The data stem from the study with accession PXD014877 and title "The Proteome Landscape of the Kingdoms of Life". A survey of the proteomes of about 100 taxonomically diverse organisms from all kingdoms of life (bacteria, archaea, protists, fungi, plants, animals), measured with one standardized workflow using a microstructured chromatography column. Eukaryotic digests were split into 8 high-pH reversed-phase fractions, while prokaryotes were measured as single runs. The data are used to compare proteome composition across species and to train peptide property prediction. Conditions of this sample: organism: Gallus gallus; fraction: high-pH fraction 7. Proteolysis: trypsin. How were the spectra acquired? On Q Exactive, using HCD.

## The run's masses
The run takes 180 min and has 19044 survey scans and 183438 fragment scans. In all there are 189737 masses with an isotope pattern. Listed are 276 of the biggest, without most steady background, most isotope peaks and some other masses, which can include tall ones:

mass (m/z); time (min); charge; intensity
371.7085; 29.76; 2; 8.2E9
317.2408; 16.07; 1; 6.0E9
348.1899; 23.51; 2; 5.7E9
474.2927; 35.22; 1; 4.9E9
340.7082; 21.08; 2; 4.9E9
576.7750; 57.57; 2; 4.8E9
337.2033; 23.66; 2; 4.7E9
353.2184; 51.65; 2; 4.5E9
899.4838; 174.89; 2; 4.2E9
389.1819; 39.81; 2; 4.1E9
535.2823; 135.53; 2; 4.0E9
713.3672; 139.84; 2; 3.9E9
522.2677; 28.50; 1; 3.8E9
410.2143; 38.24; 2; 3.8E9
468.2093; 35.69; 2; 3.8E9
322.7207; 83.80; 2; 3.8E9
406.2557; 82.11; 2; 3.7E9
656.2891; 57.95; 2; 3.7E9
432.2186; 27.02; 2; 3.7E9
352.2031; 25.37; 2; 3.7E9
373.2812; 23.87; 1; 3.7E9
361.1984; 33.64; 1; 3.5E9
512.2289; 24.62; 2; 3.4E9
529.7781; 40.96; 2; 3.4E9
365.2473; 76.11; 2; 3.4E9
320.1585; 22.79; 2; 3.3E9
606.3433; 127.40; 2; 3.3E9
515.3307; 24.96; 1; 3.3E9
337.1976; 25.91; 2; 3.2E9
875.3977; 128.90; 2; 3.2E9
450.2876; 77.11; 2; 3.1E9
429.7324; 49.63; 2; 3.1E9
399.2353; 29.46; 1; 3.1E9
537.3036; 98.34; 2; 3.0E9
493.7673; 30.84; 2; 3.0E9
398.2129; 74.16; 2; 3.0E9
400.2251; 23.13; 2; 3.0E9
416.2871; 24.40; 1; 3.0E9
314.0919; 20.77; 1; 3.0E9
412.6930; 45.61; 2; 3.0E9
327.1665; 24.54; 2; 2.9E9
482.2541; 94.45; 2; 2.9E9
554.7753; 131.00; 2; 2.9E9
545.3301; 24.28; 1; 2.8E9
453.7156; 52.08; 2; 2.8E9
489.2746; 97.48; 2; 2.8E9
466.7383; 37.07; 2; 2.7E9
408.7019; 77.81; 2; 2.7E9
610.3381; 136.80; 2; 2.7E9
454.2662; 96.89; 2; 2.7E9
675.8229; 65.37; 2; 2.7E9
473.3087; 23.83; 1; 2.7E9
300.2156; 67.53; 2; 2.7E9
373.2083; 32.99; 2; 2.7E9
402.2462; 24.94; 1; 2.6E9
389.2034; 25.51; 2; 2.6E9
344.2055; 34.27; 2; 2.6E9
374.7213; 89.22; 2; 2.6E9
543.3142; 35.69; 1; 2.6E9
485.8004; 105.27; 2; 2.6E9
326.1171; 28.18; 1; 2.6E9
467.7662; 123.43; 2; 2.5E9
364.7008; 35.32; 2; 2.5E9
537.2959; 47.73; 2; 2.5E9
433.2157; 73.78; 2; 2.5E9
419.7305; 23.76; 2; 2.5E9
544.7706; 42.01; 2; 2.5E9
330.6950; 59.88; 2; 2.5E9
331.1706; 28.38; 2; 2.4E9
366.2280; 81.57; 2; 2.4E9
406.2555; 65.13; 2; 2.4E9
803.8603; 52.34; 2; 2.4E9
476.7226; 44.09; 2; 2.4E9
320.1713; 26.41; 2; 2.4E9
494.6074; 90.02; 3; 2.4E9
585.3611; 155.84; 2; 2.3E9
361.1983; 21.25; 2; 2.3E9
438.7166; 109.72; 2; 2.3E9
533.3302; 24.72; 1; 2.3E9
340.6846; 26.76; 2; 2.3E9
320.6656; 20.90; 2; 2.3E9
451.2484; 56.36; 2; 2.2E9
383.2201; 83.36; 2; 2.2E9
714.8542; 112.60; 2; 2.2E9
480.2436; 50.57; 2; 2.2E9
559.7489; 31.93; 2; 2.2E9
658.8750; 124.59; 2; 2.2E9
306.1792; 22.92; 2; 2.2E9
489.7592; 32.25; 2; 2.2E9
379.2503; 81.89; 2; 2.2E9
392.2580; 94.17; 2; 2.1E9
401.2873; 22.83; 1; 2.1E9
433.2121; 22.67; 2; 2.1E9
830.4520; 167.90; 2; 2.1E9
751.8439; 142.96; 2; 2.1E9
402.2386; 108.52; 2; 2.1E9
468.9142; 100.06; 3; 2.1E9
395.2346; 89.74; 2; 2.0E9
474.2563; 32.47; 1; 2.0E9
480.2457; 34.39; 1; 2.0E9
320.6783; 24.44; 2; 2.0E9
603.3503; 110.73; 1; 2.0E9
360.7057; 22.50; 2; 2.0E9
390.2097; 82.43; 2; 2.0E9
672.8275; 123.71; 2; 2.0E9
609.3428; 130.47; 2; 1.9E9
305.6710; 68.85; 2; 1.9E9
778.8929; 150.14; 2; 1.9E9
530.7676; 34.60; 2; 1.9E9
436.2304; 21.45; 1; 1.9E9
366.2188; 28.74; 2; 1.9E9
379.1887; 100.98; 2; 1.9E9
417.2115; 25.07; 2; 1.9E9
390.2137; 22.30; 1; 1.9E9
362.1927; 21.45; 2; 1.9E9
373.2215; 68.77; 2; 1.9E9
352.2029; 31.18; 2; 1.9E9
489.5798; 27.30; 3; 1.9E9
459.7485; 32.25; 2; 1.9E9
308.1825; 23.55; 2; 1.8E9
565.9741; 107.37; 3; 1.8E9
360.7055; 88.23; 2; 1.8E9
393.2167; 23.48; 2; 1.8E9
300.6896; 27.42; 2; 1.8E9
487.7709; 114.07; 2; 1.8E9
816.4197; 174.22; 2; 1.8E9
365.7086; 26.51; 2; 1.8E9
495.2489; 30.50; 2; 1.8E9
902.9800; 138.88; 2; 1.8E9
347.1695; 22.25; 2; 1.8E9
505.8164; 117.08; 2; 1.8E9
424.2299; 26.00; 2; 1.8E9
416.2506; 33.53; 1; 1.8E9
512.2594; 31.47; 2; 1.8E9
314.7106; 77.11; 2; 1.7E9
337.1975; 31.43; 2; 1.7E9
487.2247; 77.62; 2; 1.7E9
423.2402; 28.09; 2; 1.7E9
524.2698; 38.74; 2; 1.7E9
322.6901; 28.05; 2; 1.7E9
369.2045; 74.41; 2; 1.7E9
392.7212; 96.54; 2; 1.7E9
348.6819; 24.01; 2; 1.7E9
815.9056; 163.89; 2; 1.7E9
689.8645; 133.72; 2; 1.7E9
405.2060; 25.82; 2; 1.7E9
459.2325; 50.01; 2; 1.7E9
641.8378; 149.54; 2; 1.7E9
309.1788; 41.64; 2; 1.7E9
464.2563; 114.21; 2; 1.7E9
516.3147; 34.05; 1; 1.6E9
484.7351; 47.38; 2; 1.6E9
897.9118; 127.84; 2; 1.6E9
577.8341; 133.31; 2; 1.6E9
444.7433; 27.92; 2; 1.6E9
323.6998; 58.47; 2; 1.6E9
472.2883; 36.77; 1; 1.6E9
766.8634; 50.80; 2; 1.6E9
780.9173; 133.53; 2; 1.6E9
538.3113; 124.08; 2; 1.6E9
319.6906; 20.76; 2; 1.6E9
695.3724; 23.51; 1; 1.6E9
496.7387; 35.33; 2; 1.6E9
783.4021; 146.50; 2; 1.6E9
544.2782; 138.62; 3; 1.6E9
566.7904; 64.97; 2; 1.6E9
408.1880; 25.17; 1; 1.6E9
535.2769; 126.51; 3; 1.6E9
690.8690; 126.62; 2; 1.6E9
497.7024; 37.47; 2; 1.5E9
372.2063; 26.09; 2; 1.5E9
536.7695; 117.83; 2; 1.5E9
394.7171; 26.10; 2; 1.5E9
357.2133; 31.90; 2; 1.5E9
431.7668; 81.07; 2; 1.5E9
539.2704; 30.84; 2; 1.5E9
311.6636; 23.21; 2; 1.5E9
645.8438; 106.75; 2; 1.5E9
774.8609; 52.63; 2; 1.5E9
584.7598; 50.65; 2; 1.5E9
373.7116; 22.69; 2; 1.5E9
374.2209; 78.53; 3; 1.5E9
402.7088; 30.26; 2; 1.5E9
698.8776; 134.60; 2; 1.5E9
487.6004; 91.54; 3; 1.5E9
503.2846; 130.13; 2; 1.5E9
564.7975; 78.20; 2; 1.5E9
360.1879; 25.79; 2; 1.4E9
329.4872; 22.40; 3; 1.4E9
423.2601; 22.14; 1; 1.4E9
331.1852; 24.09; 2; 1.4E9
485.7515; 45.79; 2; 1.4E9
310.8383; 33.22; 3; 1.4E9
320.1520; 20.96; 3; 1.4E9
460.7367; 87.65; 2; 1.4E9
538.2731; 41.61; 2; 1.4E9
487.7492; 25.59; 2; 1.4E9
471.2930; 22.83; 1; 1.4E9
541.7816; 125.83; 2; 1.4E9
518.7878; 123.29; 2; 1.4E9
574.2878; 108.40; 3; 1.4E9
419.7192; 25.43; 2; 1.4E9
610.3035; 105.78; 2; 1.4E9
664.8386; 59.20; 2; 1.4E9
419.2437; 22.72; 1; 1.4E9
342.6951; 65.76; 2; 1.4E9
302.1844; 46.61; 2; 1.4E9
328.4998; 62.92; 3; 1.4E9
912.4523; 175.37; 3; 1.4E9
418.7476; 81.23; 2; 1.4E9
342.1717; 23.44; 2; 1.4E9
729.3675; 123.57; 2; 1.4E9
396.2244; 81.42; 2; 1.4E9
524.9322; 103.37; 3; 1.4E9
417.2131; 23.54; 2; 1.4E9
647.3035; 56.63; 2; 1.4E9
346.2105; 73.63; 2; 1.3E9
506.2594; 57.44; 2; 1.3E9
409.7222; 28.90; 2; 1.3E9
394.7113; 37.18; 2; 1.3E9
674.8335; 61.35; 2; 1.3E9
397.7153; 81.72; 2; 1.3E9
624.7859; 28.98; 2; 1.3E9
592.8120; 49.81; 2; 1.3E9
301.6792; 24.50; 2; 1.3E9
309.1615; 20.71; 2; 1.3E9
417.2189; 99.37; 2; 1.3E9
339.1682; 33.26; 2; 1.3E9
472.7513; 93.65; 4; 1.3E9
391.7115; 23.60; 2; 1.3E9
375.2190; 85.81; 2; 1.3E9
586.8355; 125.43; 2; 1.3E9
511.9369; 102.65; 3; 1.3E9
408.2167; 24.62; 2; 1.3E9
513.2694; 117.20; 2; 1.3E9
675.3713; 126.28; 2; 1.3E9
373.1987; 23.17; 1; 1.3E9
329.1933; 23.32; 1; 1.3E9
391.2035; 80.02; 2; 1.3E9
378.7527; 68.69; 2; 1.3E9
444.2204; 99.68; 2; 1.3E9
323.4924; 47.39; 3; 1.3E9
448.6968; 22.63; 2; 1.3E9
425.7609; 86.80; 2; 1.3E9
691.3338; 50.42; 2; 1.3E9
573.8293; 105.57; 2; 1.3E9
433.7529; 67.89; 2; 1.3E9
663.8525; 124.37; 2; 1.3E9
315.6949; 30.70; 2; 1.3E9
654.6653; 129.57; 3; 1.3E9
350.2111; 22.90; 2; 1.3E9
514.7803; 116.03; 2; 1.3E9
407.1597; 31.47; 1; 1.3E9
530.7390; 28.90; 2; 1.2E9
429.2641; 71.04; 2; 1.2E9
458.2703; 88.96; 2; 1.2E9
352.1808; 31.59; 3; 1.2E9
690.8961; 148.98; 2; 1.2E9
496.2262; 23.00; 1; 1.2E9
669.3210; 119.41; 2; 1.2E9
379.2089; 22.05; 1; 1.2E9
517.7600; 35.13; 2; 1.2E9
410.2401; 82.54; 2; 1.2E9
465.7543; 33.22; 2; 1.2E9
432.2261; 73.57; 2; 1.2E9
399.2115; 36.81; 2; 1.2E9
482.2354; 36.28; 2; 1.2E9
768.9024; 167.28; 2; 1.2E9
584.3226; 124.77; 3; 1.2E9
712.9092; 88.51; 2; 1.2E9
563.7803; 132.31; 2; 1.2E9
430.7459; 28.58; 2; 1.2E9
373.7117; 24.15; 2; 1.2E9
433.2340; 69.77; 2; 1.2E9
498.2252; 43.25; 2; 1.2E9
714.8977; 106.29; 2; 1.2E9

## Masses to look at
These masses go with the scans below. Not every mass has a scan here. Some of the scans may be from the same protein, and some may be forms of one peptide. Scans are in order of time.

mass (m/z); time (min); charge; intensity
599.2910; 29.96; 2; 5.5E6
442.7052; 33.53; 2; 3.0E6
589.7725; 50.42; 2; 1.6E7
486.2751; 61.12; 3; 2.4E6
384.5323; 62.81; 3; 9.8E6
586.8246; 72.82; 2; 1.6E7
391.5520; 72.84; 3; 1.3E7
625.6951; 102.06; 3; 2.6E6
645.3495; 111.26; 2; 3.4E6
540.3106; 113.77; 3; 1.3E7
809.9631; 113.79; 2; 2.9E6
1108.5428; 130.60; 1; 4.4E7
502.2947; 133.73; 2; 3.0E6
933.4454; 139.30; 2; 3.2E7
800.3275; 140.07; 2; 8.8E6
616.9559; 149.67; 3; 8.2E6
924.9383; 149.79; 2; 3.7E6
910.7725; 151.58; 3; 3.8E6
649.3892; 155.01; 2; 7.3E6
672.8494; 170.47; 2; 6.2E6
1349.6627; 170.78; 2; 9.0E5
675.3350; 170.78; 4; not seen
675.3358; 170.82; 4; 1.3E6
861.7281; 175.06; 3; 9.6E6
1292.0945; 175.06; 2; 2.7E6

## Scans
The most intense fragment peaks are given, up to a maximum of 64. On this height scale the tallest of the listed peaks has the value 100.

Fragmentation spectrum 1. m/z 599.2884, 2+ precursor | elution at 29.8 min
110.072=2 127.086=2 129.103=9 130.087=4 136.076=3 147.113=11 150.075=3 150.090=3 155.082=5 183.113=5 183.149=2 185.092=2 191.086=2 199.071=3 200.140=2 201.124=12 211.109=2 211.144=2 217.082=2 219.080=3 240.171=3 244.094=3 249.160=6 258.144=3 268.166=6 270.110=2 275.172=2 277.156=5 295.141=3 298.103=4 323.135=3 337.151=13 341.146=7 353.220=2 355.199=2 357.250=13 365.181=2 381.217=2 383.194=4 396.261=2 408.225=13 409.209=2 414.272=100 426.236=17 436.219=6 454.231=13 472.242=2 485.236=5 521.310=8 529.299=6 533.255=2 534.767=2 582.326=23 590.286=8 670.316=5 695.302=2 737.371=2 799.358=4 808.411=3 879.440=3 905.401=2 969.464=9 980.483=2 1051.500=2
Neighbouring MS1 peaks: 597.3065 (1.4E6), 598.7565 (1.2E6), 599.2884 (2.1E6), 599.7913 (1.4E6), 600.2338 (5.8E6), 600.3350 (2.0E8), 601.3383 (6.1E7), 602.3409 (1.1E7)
Candidate peptides:
1) EVGLEHEEQK - near certain, 99%
Protein: Citron Rho-interacting kinase (CIT, A0A8V0Z9J0)
Annotation: 147.11 = y1 | 275.17 = y2 | 533.26 = y4 | 670.32 = y5 | 799.36 = y6 | 969.46 = y8 | 485.24 = y8^2+ | 534.77 = y9^2+ | 129.10 = y1-H2O | 130.09 = y1-NH3 | 1051.50 = y9-NH3 | 211.11 = b2-H2O | 381.22 = b4-H2O | 905.40 = b8-H2O | 201.12 = a2 | 258.14 = a3 | 590.29 = precursor-H2O^2+ | 110.07 = imm. H

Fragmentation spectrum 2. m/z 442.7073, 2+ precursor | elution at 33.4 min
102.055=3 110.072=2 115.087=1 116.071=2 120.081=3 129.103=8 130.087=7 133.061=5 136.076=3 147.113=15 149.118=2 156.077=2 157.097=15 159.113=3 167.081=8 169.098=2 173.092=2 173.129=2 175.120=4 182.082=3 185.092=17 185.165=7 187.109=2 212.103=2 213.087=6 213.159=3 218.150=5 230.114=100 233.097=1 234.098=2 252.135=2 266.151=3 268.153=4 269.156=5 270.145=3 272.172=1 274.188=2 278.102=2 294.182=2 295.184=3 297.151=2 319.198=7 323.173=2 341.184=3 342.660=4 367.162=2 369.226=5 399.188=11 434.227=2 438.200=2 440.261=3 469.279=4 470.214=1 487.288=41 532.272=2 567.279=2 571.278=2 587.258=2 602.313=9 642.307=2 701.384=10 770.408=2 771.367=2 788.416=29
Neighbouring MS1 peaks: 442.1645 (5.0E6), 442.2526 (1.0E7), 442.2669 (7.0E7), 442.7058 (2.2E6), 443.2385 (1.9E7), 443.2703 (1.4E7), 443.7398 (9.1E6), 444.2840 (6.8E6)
Candidate peptides:
1) (+42.01)-AGGGC(+57.02)APPR - very likely, 90%
Protein: Serine/threonine-protein kinase ULK3 (ULK3, Q5ZJH6)
Annotation: 175.12 = y1 | 272.17 = y2 | 369.23 = y3 | 440.26 = y4 | 771.37 = y8

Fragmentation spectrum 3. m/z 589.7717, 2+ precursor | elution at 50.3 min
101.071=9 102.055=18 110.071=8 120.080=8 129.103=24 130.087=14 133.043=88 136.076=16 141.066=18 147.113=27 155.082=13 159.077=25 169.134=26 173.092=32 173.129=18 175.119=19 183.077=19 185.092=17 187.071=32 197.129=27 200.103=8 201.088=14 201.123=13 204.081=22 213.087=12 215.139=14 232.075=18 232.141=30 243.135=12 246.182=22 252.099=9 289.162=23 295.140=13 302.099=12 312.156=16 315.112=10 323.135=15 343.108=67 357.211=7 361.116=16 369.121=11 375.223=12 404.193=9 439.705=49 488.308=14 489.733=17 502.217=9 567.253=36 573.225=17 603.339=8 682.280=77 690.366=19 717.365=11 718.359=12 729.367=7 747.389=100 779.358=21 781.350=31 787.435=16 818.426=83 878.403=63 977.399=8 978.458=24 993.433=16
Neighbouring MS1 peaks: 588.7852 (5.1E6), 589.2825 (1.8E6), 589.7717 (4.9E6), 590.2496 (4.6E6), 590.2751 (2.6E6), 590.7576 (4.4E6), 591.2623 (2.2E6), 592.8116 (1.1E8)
Candidate peptides:
1) EAC(+57.02)AGSDLEVK - near certain, 99%
Protein: Exocyst complex component (EXOC6B, A0A8V0Z5R1)
Annotation: 147.11 = y1 | 246.18 = y2 | 375.22 = y3 | 488.31 = y4 | 603.34 = y5 | 690.37 = y6 | 747.39 = y7 | 818.43 = y8 | 978.46 = y9 | 489.73 = y9^2+ | 201.09 = b2 | 361.12 = b3 | 129.10 = y1-H2O | 130.09 = y1-NH3 | 357.21 = y3-H2O | 183.08 = b2-H2O | 343.11 = b3-H2O | 102.06 = a1 | 173.09 = a2 | 133.04 = imm. C(cam)
Likely interfering peptide: GEDPVDYDGGR (2+, m/z 590.25): 175.12 = y1 | 187.07 = b2 | 232.14 = y2 | 289.16 = y3 | 302.10 = b3 | 567.25 = y5 | 682.28 = y6 | 781.35 = y7 | 878.40 = y8 | 993.43 = y9

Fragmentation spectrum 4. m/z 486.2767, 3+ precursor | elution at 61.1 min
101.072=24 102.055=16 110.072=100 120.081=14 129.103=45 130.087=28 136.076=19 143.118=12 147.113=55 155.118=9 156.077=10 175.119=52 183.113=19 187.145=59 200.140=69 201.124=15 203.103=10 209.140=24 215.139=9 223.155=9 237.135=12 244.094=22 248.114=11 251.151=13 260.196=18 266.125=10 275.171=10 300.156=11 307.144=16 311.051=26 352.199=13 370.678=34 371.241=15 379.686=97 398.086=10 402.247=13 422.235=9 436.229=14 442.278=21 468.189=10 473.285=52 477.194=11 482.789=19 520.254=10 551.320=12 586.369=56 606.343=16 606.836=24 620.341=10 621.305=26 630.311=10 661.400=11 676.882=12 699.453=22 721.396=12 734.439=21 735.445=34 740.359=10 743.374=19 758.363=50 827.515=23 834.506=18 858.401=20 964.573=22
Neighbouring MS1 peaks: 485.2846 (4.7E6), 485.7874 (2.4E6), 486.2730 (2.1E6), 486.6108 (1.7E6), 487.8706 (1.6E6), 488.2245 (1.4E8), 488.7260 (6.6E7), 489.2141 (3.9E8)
Candidate peptides:
1) NIQHHQILAINR - near certain, 99%
Protein: S1 RNA-binding domain-containing protein 1 (SRBD1, A0A8V0YZG8)
Annotation: 175.12 = y1 | 402.25 = y3 | 473.29 = y4 | 586.37 = y5 | 699.45 = y6 | 827.52 = y7 | 964.57 = y8 | 482.79 = y8^2+ | 551.32 = y9^2+ | 630.31 = b5 | 758.36 = b6 | 379.69 = b6^2+ | 436.23 = b7^2+ | 606.84 = y10-NH3^2+ | 307.14 = b5-NH3^2+ | 740.36 = b6-H2O | 370.68 = b6-H2O^2+ | 200.14 = a2 | 266.13 = QH internal | 101.07 = imm. Q | 110.07 = imm. H

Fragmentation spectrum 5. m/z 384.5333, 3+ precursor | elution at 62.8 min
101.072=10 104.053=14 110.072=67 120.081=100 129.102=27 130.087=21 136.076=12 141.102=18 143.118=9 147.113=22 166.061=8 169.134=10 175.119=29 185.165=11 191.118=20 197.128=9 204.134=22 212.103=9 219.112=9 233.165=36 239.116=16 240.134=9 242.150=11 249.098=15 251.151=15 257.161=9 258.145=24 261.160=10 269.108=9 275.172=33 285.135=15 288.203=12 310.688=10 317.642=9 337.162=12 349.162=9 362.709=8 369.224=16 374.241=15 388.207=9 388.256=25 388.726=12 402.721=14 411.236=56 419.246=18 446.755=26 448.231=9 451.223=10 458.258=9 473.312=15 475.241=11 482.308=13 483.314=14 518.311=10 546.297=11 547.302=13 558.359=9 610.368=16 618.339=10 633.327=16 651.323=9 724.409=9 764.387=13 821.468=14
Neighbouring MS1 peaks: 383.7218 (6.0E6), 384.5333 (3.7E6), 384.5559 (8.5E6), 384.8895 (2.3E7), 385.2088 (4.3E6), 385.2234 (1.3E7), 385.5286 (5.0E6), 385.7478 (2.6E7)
Candidate peptides:
1) IHHMDVMLR - near certain, 99%
Protein: Tetratricopeptide repeat, ankyrin repeat and coiled-coil containing 1 (TANC1, A0A8V0YFN4)
Annotation: 175.12 = y1 | 288.20 = y2 | 419.25 = y3 | 518.31 = y4 | 764.39 = y6 | 451.22 = y7^2+ | 251.15 = b2 | 388.21 = b3 | 317.64 = b5^2+ | 104.05 = imm. M | 110.07 = imm. H

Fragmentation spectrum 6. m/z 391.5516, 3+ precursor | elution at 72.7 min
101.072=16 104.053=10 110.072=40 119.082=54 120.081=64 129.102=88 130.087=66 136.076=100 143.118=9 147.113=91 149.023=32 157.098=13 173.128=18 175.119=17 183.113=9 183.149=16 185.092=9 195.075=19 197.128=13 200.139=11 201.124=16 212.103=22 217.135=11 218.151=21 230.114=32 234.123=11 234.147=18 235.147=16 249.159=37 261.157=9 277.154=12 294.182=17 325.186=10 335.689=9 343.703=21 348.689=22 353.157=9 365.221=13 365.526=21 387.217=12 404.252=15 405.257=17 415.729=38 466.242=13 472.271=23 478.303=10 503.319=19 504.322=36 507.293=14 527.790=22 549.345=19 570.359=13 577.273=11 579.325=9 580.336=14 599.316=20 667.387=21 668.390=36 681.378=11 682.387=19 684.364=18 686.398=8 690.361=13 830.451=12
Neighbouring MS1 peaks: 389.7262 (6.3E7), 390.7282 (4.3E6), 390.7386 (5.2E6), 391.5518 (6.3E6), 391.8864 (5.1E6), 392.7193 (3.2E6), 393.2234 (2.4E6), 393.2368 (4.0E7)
Candidate peptides:
1) TQLGSHALFAK - near certain, 99%
Protein: S1 RNA-binding domain-containing protein 1 (SRBD1, A0A8V0YZG8)
Annotation: 147.11 = y1 | 218.15 = y2 | 365.22 = y3 | 183.11 = y3^2+ | 478.30 = y4 | 549.35 = y5 | 686.40 = y6 | 343.70 = y6^2+ | 387.22 = y7^2+ | 830.45 = y8 | 415.73 = y8^2+ | 472.27 = y9^2+ | 230.11 = b2 | 129.10 = y1-H2O | 130.09 = y1-NH3 | 200.14 = y2-H2O | 201.12 = y2-NH3 | 527.79 = y10-NH3^2+ | 212.10 = b2-H2O | 325.19 = b3-H2O | 353.16 = GSHA internal | 101.07 = imm. Q | 110.07 = imm. H | 120.08 = imm. F

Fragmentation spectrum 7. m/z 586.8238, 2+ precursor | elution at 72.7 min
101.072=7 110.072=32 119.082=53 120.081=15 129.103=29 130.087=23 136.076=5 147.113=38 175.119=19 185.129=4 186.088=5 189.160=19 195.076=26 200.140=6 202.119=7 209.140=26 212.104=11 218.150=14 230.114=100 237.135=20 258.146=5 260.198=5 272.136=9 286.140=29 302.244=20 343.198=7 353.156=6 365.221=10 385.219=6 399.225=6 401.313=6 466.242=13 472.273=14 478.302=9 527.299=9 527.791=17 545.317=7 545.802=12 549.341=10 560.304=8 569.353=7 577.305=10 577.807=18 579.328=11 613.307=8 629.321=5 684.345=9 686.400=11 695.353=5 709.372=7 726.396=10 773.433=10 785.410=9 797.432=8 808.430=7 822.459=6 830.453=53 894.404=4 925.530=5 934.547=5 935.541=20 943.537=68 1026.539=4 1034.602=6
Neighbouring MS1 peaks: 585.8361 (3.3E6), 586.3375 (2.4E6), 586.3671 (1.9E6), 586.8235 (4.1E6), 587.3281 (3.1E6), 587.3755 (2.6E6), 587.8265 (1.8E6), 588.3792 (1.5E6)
Same neutral mass as scan 6, in a different charge state and at about the same time. The peaks in common include scan 6's y1, y2, y3, y4, y5, y6, y8 and y9^2+.
Candidate peptides:
1) TQLGSHALFAK - near certain, 99%
Protein: S1 RNA-binding domain-containing protein 1 (SRBD1, A0A8V0YZG8)
Annotation: 147.11 = y1 | 218.15 = y2 | 365.22 = y3 | 478.30 = y4 | 549.34 = y5 | 686.40 = y6 | 773.43 = y7 | 830.45 = y8 | 943.54 = y9 | 472.27 = y9^2+ | 230.11 = b2 | 343.20 = b3 | 695.35 = b7 | 808.43 = b8 | 1026.54 = b10 | 129.10 = y1-H2O | 130.09 = y1-NH3 | 200.14 = y2-H2O | 925.53 = y9-H2O | 527.30 = y10-H2O^2+ | 527.79 = y10-NH3^2+ | 212.10 = b2-H2O | 202.12 = a2 | 185.13 = AL internal | 258.15 = LGS internal | 353.16 = GSHA internal | 101.07 = imm. Q | 110.07 = imm. H | 120.08 = imm. F

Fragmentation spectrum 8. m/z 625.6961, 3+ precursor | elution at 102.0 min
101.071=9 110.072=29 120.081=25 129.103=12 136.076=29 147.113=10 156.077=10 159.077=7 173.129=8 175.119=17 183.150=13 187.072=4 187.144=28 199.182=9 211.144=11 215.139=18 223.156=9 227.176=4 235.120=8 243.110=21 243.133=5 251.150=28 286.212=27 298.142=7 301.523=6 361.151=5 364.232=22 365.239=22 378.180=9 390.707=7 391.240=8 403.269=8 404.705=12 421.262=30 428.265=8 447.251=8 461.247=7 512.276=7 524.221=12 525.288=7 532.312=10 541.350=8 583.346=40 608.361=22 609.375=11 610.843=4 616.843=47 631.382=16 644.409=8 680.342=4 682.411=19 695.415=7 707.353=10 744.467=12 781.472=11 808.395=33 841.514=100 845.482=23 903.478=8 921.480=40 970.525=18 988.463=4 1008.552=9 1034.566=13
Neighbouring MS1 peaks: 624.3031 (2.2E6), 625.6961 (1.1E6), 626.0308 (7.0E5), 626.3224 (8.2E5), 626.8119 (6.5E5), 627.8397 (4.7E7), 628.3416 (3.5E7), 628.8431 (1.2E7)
Candidate peptides:
1) TLAEHQQLIPLVEK(+57.02)AK - likely, 70%
2) other - long shot, 30%
Protein: Ubiquitin carboxyl-terminal hydrolase (RCJMB04_11d7, Q5ZKF1), if the peptide is right
Annotation: 147.11 = y1 | 403.27 = y3 | 532.31 = y4 | 631.38 = y5 | 744.47 = y6 | 841.51 = y7 | 421.26 = y7^2+ | 215.14 = b2 | 680.34 = b6 | 808.40 = b7 | 404.71 = b7^2+ | 921.48 = b8 | 461.25 = b8^2+ | 1034.57 = b9 | 129.10 = y1-H2O | 903.48 = b8-H2O | 187.14 = a2 | 695.42 = PLVEK(+57.02)A internal | 101.07 = imm. Q | 110.07 = imm. H

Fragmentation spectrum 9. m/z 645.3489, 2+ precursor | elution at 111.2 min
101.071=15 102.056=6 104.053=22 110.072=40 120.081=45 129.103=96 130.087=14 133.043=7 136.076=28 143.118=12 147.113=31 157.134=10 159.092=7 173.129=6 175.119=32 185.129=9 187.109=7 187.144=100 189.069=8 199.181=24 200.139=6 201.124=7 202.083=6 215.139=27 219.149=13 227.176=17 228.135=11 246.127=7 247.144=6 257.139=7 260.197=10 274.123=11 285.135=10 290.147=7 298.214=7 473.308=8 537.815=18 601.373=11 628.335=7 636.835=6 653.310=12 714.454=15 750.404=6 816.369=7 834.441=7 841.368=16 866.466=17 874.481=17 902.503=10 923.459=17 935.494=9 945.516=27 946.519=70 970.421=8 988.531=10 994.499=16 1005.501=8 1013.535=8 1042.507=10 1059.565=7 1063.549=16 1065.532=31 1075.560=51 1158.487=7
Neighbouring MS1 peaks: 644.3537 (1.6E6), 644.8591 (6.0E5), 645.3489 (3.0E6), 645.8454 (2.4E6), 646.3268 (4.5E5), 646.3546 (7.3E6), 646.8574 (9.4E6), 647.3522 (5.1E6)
Candidate peptides:
1) TLSNC(+57.02)LQNVIK - near certain, 99%
Protein: Exocyst complex component (EXOC6B, A0A8V0Z5R1)
Annotation: 147.11 = y1 | 260.20 = y2 | 473.31 = y4 | 601.37 = y5 | 714.45 = y6 | 874.48 = y7 | 988.53 = y8 | 1075.56 = y9 | 215.14 = b2 | 129.10 = y1-H2O | 130.09 = y1-NH3 | 187.14 = a2 | 636.84 = precursor-NH3^2+ | 101.07 = imm. Q | 133.04 = imm. C(cam)

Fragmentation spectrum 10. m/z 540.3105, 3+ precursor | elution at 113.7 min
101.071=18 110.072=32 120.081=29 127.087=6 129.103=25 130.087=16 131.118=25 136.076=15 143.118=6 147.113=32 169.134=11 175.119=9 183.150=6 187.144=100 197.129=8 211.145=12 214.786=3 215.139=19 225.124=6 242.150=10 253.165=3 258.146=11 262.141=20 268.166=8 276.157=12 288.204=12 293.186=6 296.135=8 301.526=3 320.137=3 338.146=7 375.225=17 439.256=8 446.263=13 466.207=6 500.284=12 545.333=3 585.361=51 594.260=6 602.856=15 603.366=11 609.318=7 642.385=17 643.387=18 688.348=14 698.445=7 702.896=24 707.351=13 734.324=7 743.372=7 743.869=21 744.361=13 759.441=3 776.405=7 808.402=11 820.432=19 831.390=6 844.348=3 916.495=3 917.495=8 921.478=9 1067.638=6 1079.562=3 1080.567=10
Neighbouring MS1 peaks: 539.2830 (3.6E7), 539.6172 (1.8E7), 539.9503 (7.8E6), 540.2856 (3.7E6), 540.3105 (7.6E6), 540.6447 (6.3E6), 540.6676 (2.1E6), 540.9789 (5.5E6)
Candidate peptides:
1) TLAEHQQLIPLVEK - near certain, 99%
Protein: Ubiquitin carboxyl-terminal hydrolase (RCJMB04_11d7, Q5ZKF1)
Annotation: 147.11 = y1 | 276.16 = y2 | 375.23 = y3 | 585.36 = y5 | 293.19 = y5^2+ | 698.45 = y6 | 1067.64 = y9 | 602.86 = y10^2+ | 702.90 = y12^2+ | 759.44 = y13^2+ | 215.14 = b2 | 808.40 = b7 | 921.48 = b8 | 129.10 = y1-H2O | 130.09 = y1-NH3 | 258.15 = y2-H2O | 197.13 = b2-H2O | 268.17 = b3-H2O | 187.14 = a2 | 183.15 = IP-CO internal | 211.15 = IP internal | 242.15 = QL internal | 320.14 = AEH-H2O internal | 338.15 = AEH internal | 439.26 = PLVE internal | 466.21 = AEHQ internal | 101.07 = imm. Q | 110.07 = imm. H

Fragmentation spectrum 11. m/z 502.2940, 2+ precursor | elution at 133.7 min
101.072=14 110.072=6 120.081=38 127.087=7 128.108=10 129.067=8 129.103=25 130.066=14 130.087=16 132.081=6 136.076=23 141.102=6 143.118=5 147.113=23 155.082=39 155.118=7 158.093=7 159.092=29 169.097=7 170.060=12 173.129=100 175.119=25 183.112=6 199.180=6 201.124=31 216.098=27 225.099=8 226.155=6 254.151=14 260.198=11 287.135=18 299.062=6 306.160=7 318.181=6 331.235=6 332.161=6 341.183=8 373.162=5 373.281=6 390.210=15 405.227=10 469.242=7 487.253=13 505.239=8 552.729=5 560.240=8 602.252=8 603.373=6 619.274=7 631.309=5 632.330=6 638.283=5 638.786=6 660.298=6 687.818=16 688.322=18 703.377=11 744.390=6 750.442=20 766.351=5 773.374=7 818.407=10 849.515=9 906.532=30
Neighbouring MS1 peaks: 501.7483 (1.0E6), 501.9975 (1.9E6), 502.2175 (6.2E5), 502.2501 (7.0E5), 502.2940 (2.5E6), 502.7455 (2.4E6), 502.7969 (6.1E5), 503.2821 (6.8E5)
Candidate peptides:
1) PGVFTELIK - near certain, 99%
Protein: Ubiquitin carboxyl-terminal hydrolase (RCJMB04_11d7, Q5ZKF1)
Annotation: 147.11 = y1 | 260.20 = y2 | 373.28 = y3 | 603.37 = y5 | 750.44 = y6 | 849.52 = y7 | 906.53 = y8 | 155.08 = b2 | 254.15 = b3 | 631.31 = b6 | 744.39 = b7 | 129.10 = y1-H2O | 130.09 = y1-NH3 | 127.09 = a2 | 226.16 = a3 | 120.08 = imm. F

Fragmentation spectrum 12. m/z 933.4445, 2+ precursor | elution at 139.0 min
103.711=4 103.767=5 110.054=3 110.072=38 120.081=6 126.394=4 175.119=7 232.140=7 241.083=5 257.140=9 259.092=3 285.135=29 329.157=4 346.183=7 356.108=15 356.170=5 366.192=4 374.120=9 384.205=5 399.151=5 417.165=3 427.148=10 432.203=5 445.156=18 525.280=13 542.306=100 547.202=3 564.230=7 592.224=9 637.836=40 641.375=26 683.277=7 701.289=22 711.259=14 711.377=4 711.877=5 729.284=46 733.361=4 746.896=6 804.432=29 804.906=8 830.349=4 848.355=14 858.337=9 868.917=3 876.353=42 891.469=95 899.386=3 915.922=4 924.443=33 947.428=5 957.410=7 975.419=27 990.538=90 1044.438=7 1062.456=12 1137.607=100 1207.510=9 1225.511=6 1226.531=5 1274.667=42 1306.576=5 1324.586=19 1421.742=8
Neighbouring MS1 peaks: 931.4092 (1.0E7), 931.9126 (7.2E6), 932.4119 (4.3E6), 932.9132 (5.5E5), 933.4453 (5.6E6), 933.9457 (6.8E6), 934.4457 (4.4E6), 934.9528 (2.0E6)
Candidate peptides:
1) EEDAFHFVSYVPVNGR - near certain, 99%
Protein: Ubiquitin carboxyl-terminal hydrolase (RCJMB04_11d7, Q5ZKF1)
Annotation: 175.12 = y1 | 232.14 = y2 | 346.18 = y3 | 542.31 = y5 | 641.38 = y6 | 804.43 = y7 | 891.47 = y8 | 990.54 = y9 | 1137.61 = y10 | 1274.67 = y11 | 637.84 = y11^2+ | 1421.74 = y12 | 711.38 = y12^2+ | 746.90 = y13^2+ | 868.92 = y15^2+ | 259.09 = b2 | 374.12 = b3 | 445.16 = b4 | 592.22 = b5 | 729.28 = b6 | 876.35 = b7 | 975.42 = b8 | 1062.46 = b9 | 1225.51 = b10 | 1324.59 = b11 | 329.16 = y3-NH3 | 525.28 = y5-NH3 | 241.08 = b2-H2O | 356.11 = b3-H2O | 427.15 = b4-H2O | 858.34 = b7-H2O | 957.41 = b8-H2O | 1044.44 = b9-H2O | 1207.51 = b10-H2O | 1306.58 = b11-H2O | 417.17 = a4 | 564.23 = a5 | 701.29 = a6 | 848.36 = a7 | 947.43 = a8 | 924.44 = precursor-H2O^2+ | 257.14 = FH-CO internal | 285.14 = FH internal | 356.17 = AFH internal | 384.21 = HFV internal | 432.20 = FHF internal | 110.07 = imm. H | 120.08 = imm. F | 711.88 = y12^2+ 13C

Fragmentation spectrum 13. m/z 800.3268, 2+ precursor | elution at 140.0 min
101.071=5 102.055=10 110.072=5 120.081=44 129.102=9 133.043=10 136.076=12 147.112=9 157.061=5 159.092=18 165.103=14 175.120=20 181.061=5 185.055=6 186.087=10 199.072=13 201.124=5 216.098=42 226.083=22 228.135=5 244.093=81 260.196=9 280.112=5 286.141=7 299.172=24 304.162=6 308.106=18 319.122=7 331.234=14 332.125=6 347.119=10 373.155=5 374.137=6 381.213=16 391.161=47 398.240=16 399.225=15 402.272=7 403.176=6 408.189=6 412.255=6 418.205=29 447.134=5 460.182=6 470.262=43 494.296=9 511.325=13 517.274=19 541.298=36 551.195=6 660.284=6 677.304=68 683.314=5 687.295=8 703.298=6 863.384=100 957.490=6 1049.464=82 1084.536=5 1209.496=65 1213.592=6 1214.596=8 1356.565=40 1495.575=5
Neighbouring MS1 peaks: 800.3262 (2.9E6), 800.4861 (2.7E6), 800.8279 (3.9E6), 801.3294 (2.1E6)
Candidate peptides:
1) NEFC(+57.02)WWC(+57.02)VNER - near certain, 99%
Protein: S1 RNA-binding domain-containing protein 1 (SRBD1, A0A8V0YZG8)
Annotation: 175.12 = y1 | 304.16 = y2 | 418.21 = y3 | 517.27 = y4 | 677.30 = y5 | 863.38 = y6 | 1049.46 = y7 | 1209.50 = y8 | 1356.57 = y9 | 244.09 = b2 | 391.16 = b3 | 551.20 = b4 | 660.28 = y5-NH3 | 226.08 = b2-H2O | 373.16 = b3-H2O | 374.14 = b3-NH3 | 216.10 = a2 | 280.11 = FC(+57.02)-CO internal | 308.11 = FC(+57.02) internal | 319.12 = C(+57.02)W-CO internal | 347.12 = C(+57.02)W internal | 102.06 = imm. E | 120.08 = imm. F | 133.04 = imm. C(cam) | 159.09 = imm. W

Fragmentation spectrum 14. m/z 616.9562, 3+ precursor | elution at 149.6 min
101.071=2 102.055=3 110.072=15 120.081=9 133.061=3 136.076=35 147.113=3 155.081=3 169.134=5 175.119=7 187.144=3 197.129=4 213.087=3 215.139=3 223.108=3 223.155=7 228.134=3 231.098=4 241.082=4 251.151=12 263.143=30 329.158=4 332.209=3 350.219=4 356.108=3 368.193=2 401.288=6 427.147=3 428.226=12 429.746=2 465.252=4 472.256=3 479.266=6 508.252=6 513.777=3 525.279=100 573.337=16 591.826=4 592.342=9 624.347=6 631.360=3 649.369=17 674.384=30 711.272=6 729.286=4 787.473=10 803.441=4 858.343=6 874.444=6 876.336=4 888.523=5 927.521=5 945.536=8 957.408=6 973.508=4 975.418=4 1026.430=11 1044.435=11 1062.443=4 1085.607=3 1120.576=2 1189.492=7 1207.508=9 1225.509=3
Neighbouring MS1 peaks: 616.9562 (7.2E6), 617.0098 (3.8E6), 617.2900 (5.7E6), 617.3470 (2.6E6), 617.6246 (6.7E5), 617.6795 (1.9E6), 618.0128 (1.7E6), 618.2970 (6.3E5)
Relative to scan 12, the neutral mass is about 17.03 Da lighter. The peaks in common include scan 12's b6, b8, b9, b10 and y1. Shifted by that mass: scan 12's y3 to 329.16, y5 to 525.28, y6 to 624.35, y8 to 874.44, y9 to 973.51.
Candidate peptides:
1) EEDAFHFVSYVPVN(-17.03)GR - likely, 70%
2) other - long shot, 30%
Protein: Ubiquitin carboxyl-terminal hydrolase (RCJMB04_11d7, Q5ZKF1), if the peptide is right
Annotation: 175.12 = y1 | 329.16 = y3 | 428.23 = y4 | 525.28 = y5 | 263.14 = y5^2+ | 624.35 = y6 | 874.44 = y8 | 973.51 = y9 | 1120.58 = y10 | 729.29 = b6 | 975.42 = b8 | 1062.44 = b9 | 1225.51 = b10 | 508.25 = y5-NH3 | 241.08 = b2-H2O | 356.11 = b3-H2O | 427.15 = b4-H2O | 711.27 = b6-H2O | 858.34 = b7-H2O | 957.41 = b8-H2O | 1044.44 = b9-H2O | 1207.51 = b10-H2O | 102.06 = a1 | 231.10 = a2 | 169.13 = VP-CO internal | 197.13 = VP internal | 110.07 = imm. H | 120.08 = imm. F | 136.08 = imm. Y

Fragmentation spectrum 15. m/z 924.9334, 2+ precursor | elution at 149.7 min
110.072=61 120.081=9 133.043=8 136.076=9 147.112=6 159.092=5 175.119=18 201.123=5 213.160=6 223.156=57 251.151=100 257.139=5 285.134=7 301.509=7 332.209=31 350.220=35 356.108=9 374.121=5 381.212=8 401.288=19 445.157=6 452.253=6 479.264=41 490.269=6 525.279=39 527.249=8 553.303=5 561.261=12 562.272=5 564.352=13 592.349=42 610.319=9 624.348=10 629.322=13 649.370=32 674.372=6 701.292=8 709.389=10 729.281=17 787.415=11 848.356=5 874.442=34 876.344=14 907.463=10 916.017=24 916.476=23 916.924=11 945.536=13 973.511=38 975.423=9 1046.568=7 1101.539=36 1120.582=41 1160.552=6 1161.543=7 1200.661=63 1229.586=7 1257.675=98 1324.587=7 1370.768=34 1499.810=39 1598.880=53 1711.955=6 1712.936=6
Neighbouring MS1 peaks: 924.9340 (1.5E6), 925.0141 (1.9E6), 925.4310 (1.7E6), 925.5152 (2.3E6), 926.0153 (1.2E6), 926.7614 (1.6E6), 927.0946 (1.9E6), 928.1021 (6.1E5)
Relative to scan 12, this peptide measures about 17.02 Da lighter. The peaks in common include scan 12's b3, b4, b6, b8, b11 and y1. Moved by the same mass: scan 12's y5 to 525.28, y6 to 624.35, y7 to 787.42, y8 to 874.44, y9 to 973.51.
Candidate peptides:
1) EEDAFHFVSYVPVN(-17.03)GR - likely, 70%
2) other - long shot, 30%
Protein: Ubiquitin carboxyl-terminal hydrolase (RCJMB04_11d7, Q5ZKF1), if the peptide is right
Annotation: 175.12 = y1 | 525.28 = y5 | 624.35 = y6 | 787.42 = y7 | 874.44 = y8 | 973.51 = y9 | 1120.58 = y10 | 629.32 = y11^2+ | 374.12 = b3 | 445.16 = b4 | 729.28 = b6 | 975.42 = b8 | 1324.59 = b11 | 356.11 = b3-H2O | 701.29 = a6 | 110.07 = imm. H | 120.08 = imm. F | 136.08 = imm. Y

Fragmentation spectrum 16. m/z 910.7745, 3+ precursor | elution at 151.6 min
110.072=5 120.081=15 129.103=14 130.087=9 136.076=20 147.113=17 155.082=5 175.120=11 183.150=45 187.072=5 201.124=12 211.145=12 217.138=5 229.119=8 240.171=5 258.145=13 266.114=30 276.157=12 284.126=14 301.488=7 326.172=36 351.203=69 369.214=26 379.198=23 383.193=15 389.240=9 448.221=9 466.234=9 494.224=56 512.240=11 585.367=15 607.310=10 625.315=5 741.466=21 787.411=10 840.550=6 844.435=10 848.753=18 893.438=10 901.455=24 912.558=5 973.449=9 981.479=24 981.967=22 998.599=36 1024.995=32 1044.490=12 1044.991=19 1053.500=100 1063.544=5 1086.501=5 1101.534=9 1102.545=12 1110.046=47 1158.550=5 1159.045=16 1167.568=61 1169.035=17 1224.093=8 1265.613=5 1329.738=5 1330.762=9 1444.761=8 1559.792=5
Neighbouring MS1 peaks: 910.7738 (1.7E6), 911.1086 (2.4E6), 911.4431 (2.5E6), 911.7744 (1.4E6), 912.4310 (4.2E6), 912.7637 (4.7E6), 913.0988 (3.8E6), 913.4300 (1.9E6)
Candidate peptides:
1) EGPIDLGSC(+57.02)NQDDW(+31.99)ISAVRPVIEK - very likely, 85%
2) other - long shot, 15%
Protein: Ubiquitin carboxyl-terminal hydrolase (RCJMB04_11d7, Q5ZKF1)
Annotation: 147.11 = y1 | 276.16 = y2 | 389.24 = y3 | 585.37 = y5 | 741.47 = y6 | 998.60 = y9 | 1329.74 = y11 | 1444.76 = y12 | 1559.79 = y13 | 844.44 = y14^2+ | 901.46 = y15^2+ | 981.48 = y16^2+ | 1025.00 = y17^2+ | 1053.50 = y18^2+ | 1110.05 = y19^2+ | 1167.57 = y20^2+ | 1224.09 = y21^2+ | 848.75 = y22^3+ | 187.07 = b2 | 284.13 = b3 | 512.24 = b5 | 625.32 = b6 | 129.10 = y1-H2O | 130.09 = y1-NH3 | 258.15 = y2-H2O | 1044.49 = y18-H2O^2+ | 1044.99 = y18-NH3^2+ | 1101.53 = y19-NH3^2+ | 1158.55 = y20-H2O^2+ | 1159.05 = y20-NH3^2+ | 266.11 = b3-H2O | 379.20 = b4-H2O | 494.22 = b5-H2O | 607.31 = b6-H2O | 155.08 = GP internal | 183.15 = PI-CO internal | 201.12 = IS internal | 211.15 = PI internal | 229.12 = ID internal | 326.17 = PID internal | 383.19 = GPID internal

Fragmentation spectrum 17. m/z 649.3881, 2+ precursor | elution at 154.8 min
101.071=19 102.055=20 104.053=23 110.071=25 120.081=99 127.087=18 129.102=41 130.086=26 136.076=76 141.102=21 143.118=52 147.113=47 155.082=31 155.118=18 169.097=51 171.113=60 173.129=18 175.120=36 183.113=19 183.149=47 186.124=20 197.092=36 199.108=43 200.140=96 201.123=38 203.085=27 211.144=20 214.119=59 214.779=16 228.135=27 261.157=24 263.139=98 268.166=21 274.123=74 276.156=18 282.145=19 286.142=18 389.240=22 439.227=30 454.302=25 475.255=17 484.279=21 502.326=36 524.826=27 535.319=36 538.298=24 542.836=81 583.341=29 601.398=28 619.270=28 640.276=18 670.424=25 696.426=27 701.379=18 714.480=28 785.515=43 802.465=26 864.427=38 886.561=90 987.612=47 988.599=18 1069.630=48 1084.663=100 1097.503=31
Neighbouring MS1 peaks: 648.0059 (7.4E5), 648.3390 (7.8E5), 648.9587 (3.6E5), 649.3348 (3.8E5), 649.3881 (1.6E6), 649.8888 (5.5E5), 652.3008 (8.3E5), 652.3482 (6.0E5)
Candidate peptides:
1) VNPTTALVLLEK - near certain, 99%
Protein: Exocyst complex component (EXOC6B, A0A8V0Z5R1)
Annotation: 147.11 = y1 | 276.16 = y2 | 389.24 = y3 | 502.33 = y4 | 601.40 = y5 | 714.48 = y6 | 785.52 = y7 | 886.56 = y8 | 987.61 = y9 | 1084.66 = y10 | 542.84 = y10^2+ | 214.12 = b2 | 129.10 = y1-H2O | 130.09 = y1-NH3 | 197.09 = b2-NH3 | 186.12 = a2 | 484.28 = PTTAL internal | 102.06 = imm. E

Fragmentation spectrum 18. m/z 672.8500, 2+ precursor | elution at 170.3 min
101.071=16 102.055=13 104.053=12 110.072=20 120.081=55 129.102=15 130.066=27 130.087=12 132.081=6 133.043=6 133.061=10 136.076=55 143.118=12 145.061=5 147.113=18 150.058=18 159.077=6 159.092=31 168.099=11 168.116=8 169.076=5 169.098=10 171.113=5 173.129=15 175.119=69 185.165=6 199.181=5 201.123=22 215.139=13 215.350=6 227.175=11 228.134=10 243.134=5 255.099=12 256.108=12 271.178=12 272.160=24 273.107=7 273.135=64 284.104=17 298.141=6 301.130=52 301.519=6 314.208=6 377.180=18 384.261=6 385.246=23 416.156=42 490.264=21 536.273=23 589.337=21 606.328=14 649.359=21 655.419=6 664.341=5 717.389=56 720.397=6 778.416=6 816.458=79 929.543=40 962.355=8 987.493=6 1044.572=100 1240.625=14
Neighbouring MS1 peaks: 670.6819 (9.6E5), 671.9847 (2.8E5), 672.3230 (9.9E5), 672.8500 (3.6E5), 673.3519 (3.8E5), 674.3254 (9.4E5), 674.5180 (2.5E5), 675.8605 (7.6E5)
Candidate peptides:
1) NWDIVQVLSDR - near certain, 99%
Protein: S1 RNA-binding domain-containing protein 1 (SRBD1, A0A8V0YZG8)
Annotation: 175.12 = y1 | 377.18 = y3 | 490.26 = y4 | 589.34 = y5 | 717.39 = y6 | 816.46 = y7 | 929.54 = y8 | 1044.57 = y9 | 301.13 = b2 | 416.16 = b3 | 284.10 = b2-NH3 | 273.14 = a2 | 664.34 = precursor-NH3^2+ | 173.13 = LS-CO internal | 201.12 = LS internal | 228.13 = VQ internal | 101.07 = imm. Q | 159.09 = imm. W

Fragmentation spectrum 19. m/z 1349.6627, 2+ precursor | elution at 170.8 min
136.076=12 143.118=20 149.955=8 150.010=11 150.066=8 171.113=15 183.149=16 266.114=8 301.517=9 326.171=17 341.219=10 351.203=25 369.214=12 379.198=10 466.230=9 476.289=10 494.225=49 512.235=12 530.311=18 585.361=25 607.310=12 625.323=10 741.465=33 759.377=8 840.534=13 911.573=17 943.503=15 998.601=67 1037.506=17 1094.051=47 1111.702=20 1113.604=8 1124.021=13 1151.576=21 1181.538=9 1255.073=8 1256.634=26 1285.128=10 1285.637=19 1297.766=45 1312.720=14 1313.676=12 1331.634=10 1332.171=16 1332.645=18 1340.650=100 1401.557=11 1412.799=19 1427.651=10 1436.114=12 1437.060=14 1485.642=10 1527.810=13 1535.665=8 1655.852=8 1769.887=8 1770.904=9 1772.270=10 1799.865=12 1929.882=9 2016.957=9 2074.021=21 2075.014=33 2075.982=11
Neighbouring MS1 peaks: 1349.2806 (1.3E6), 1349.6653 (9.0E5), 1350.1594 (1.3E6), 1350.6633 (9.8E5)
Against scan 16, this peptide measures about 31.99 Da lighter. Shared peaks include scan 16's b5, b6, y5, y6 and y9. Moved by the same mass, divided by the ion's charge: scan 16's y11 to 1297.77, y12 to 1412.80, y13 to 1527.81, y18^2+ to 1037.51, y19^2+ to 1094.05.
Candidate peptides:
1) EGPIDLGSC(+57.02)NQDDWISAVRPVIEK - near certain, 99%
Protein: Ubiquitin carboxyl-terminal hydrolase (RCJMB04_11d7, Q5ZKF1)
Annotation: 585.36 = y5 | 741.47 = y6 | 840.53 = y7 | 911.57 = y8 | 998.60 = y9 | 1111.70 = y10 | 1297.77 = y11 | 1412.80 = y12 | 1527.81 = y13 | 1655.85 = y14 | 1769.89 = y15 | 2016.96 = y17 | 2074.02 = y18 | 1037.51 = y18^2+ | 1094.05 = y19^2+ | 1151.58 = y20^2+ | 1256.63 = y22^2+ | 1285.13 = y23^2+ | 512.24 = b5 | 625.32 = b6 | 1401.56 = b13 | 266.11 = b3-H2O | 379.20 = b4-H2O | 494.23 = b5-H2O | 607.31 = b6-H2O | 1340.65 = precursor-H2O^2+ | 143.12 = LG-CO internal | 171.11 = LG internal | 326.17 = PID internal | 1285.64 = y23^2+ 13C | 1770.90 = y15 13C | 2075.01 = y18 13C

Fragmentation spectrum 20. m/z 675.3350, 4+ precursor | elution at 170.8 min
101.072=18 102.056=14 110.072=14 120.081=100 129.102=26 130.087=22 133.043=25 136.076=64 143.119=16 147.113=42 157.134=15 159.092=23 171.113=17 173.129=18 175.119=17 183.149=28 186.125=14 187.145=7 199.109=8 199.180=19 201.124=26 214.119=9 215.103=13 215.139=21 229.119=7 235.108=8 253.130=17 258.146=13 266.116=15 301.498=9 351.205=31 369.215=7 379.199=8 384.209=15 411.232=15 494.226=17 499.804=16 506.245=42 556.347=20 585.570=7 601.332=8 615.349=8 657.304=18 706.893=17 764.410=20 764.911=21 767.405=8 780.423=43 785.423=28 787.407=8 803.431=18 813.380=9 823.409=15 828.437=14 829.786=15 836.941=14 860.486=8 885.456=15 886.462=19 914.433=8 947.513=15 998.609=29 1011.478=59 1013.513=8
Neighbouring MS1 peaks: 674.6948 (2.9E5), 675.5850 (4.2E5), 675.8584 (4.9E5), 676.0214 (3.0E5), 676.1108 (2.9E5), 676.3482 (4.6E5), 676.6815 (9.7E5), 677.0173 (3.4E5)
Compared with scan 16, this peptide measures about 31.99 Da lighter. The peaks in common include that scan's y1 and y9. Moved by the same mass, divided by the ion's charge: scan 16's y14^2+ to 828.44, y15^2+ to 885.46.
Candidate peptides:
1) EGPIDLGSC(+57.02)NQDDWISAVRPVIEK - very likely, 90%
Protein: Ubiquitin carboxyl-terminal hydrolase (RCJMB04_11d7, Q5ZKF1)
Annotation: 147.11 = y1 | 998.61 = y9 | 499.80 = y9^2+ | 556.35 = y10^2+ | 706.89 = y12^2+ | 764.41 = y13^2+ | 828.44 = y14^2+ | 885.46 = y15^2+ | 129.10 = y1-H2O | 130.09 = y1-NH3 | 258.15 = y2-H2O | 266.12 = b3-H2O | 379.20 = b4-H2O | 494.23 = b5-H2O | 102.06 = a1 | 101.07 = imm. Q | 133.04 = imm. C(cam) | 159.09 = imm. W | 764.91 = y13^2+ 13C
Likely interfering peptide: VPAYLATSPIPTEDQFFK (3+, m/z 675.35): 615.35 = b6 | 803.43 = b8 | 813.38 = y6 | 1011.48 = y8

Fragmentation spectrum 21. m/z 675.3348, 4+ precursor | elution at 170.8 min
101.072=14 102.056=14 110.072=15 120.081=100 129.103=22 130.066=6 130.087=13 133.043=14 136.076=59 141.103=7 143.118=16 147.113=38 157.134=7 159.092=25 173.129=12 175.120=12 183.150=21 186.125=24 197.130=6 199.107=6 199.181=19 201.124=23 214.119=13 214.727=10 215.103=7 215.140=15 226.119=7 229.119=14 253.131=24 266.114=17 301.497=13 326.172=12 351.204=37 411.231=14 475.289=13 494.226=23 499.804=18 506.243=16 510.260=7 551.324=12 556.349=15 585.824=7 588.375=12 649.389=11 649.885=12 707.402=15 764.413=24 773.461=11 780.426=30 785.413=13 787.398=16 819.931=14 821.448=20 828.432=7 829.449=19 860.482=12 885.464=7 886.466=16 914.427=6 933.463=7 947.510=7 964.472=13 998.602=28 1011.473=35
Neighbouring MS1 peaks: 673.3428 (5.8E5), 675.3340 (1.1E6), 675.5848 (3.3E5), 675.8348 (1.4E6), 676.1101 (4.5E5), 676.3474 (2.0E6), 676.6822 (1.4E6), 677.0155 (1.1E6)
Same precursor as scan 20 and at about the same time. Shared peaks include scan 20's y1, y9, y9^2+, y10^2+, y13^2+ and y15^2+.
Candidate peptides:
1) EGPIDLGSC(+57.02)NQDDWISAVRPVIEK - very likely, 90%
Protein: Ubiquitin carboxyl-terminal hydrolase (RCJMB04_11d7, Q5ZKF1)
Annotation: 147.11 = y1 | 998.60 = y9 | 499.80 = y9^2+ | 556.35 = y10^2+ | 649.39 = y11^2+ | 764.41 = y13^2+ | 885.46 = y15^2+ | 129.10 = y1-H2O | 130.09 = y1-NH3 | 819.93 = y14-NH3^2+ | 266.11 = b3-H2O | 494.23 = b5-H2O | 102.06 = a1 | 326.17 = PID internal | 101.07 = imm. Q | 133.04 = imm. C(cam) | 159.09 = imm. W | 649.89 = y11^2+ 13C

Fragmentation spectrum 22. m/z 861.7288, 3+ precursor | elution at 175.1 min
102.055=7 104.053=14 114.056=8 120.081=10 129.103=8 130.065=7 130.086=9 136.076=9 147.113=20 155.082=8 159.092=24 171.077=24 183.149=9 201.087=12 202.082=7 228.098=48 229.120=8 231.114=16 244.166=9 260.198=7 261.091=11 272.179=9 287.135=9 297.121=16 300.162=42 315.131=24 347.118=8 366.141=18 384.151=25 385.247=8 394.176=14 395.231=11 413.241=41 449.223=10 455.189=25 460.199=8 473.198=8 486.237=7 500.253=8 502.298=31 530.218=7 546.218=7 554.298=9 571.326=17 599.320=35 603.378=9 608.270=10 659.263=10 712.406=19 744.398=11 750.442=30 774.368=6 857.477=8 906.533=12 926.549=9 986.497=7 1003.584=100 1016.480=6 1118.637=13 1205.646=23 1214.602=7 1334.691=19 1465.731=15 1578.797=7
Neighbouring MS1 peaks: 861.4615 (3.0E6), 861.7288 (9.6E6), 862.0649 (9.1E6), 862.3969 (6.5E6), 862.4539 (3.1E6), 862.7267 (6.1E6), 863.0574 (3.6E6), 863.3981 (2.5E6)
Compared with scan 11, the neutral mass is about 1579.59 Da heavier. Recurring here: scan 11's y1, y2, y5, y6 and y8.
Candidate peptides:
1) (+42.01)-AGGSSAGEWC(+57.02)LMESDPGVFTELIK - near certain, 99%
Protein: Ubiquitin carboxyl-terminal hydrolase (RCJMB04_11d7, Q5ZKF1)
Annotation: 147.11 = y1 | 260.20 = y2 | 603.38 = y5 | 750.44 = y6 | 906.53 = y8 | 1003.58 = y9 | 502.30 = y9^2+ | 1205.65 = y11 | 1334.69 = y12 | 1465.73 = y13 | 1578.80 = y14 | 114.06 = b1 | 171.08 = b2 | 228.10 = b3 | 315.13 = b4 | 473.20 = b6 | 530.22 = b7 | 659.26 = b8 | 129.10 = y1-H2O | 130.09 = y1-NH3 | 297.12 = b4-H2O | 384.15 = b5-H2O | 455.19 = b6-H2O | 287.14 = a4 | 155.08 = PG internal | 202.08 = GGS internal | 261.09 = ME internal | 347.12 = WC(+57.02) internal | 460.20 = WC(+57.02)L internal | 102.06 = imm. E | 104.05 = imm. M | 120.08 = imm. F | 159.09 = imm. W

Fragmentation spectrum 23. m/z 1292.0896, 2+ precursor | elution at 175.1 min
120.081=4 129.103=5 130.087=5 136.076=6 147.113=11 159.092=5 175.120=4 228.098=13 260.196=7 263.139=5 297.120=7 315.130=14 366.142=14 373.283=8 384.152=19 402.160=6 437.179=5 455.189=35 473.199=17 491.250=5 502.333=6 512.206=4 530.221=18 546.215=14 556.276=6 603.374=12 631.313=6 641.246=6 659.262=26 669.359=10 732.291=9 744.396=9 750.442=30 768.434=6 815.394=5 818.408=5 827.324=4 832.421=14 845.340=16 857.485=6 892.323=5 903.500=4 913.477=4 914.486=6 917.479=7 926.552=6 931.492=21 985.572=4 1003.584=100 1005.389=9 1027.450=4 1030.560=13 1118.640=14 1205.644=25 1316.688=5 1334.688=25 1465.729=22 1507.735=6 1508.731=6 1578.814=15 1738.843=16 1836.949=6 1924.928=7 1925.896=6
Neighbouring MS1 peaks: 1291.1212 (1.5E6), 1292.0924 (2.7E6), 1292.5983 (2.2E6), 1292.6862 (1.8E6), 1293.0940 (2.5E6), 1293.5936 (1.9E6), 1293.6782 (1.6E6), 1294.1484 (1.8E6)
The same neutral mass as scan 22, in a different charge state and at about the same time. The peaks in common include that scan's y2, y5, y6, y9, y11, y12, y13 and y14.
Candidate peptides:
1) (+42.01)-AGGSSAGEWC(+57.02)LMESDPGVFTELIK - near certain, 99%
Protein: Ubiquitin carboxyl-terminal hydrolase (RCJMB04_11d7, Q5ZKF1)
Annotation: 147.11 = y1 | 260.20 = y2 | 373.28 = y3 | 603.37 = y5 | 750.44 = y6 | 1003.58 = y9 | 1205.64 = y11 | 1334.69 = y12 | 1465.73 = y13 | 1578.81 = y14 | 1738.84 = y15 | 1924.93 = y16 | 228.10 = b3 | 315.13 = b4 | 402.16 = b5 | 473.20 = b6 | 530.22 = b7 | 659.26 = b8 | 845.34 = b9 | 129.10 = y1-H2O | 130.09 = y1-NH3 | 985.57 = y9-H2O | 1316.69 = y12-H2O | 297.12 = b4-H2O | 384.15 = b5-H2O | 455.19 = b6-H2O | 512.21 = b7-H2O | 641.25 = b8-H2O | 827.32 = b9-H2O | 491.25 = FTEL internal | 631.31 = PGVFTE internal | 120.08 = imm. F | 159.09 = imm. W

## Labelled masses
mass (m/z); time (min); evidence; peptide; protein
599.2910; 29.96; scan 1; EVGLEHEEQK; CIT
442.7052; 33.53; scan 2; (+42.01)-AGGGC(+57.02)APPR; ULK3
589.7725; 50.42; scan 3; EAC(+57.02)AGSDLEVK; EXOC6B
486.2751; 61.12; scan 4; NIQHHQILAINR; SRBD1
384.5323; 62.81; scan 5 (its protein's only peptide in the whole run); IHHMDVMLR; TANC1 (rests on one peptide)
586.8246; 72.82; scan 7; TQLGSHALFAK; SRBD1
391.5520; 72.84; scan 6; TQLGSHALFAK; SRBD1
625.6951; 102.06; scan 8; TLAEHQQLIPLVEK(+57.02)AK (uncertain); Ubiquitin carboxyl-terminal hydrolase (Q5ZKF1), if the peptide is right
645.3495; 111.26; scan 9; TLSNC(+57.02)LQNVIK; EXOC6B
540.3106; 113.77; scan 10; TLAEHQQLIPLVEK; Ubiquitin carboxyl-terminal hydrolase (Q5ZKF1)
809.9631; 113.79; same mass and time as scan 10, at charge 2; TLAEHQQLIPLVEK; Ubiquitin carboxyl-terminal hydrolase (Q5ZKF1)
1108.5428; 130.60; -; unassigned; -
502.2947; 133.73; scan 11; PGVFTELIK; Ubiquitin carboxyl-terminal hydrolase (Q5ZKF1)
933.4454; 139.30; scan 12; EEDAFHFVSYVPVNGR; Ubiquitin carboxyl-terminal hydrolase (Q5ZKF1)
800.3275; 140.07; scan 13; NEFC(+57.02)WWC(+57.02)VNER; SRBD1
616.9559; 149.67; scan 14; EEDAFHFVSYVPVN(-17.03)GR (uncertain); Ubiquitin carboxyl-terminal hydrolase (Q5ZKF1), if the peptide is right
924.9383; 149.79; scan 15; EEDAFHFVSYVPVN(-17.03)GR (uncertain); Ubiquitin carboxyl-terminal hydrolase (Q5ZKF1), if the peptide is right
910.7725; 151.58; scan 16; EGPIDLGSC(+57.02)NQDDW(+31.99)ISAVRPVIEK; Ubiquitin carboxyl-terminal hydrolase (Q5ZKF1)
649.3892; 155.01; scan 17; VNPTTALVLLEK; EXOC6B
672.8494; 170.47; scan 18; NWDIVQVLSDR; SRBD1
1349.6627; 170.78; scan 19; EGPIDLGSC(+57.02)NQDDWISAVRPVIEK; Ubiquitin carboxyl-terminal hydrolase (Q5ZKF1)
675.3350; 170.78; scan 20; EGPIDLGSC(+57.02)NQDDWISAVRPVIEK; Ubiquitin carboxyl-terminal hydrolase (Q5ZKF1)
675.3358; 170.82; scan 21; EGPIDLGSC(+57.02)NQDDWISAVRPVIEK; Ubiquitin carboxyl-terminal hydrolase (Q5ZKF1)
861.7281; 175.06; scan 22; (+42.01)-AGGSSAGEWC(+57.02)LMESDPGVFTELIK; Ubiquitin carboxyl-terminal hydrolase (Q5ZKF1)
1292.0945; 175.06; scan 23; (+42.01)-AGGSSAGEWC(+57.02)LMESDPGVFTELIK; Ubiquitin carboxyl-terminal hydrolase (Q5ZKF1)

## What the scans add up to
- Scans 3, 9 and 17: 3 peptides of Exocyst complex component (EXOC6B, A0A8V0Z5R1). These scans cover residues 268-278, 556-566 and 788-799 of its 840 residues.
- Scans 4, 6, 7, 13 and 18: 4 peptides of S1 RNA-binding domain-containing protein 1 (SRBD1, A0A8V0YZG8). These scans cover residues 199-209, 418-429, 448-458 and 770-780 of its 980 residues.
- Scans 10, 11, 12, 16, 19, 20, 21, 22 and 23: 5 peptides of Ubiquitin carboxyl-terminal hydrolase (RCJMB04_11d7, Q5ZKF1). These scans cover residues 2-25, 161-176, 185-208 and 270-283 of its 297 residues. Scans 8, 14 and 15 may belong here too.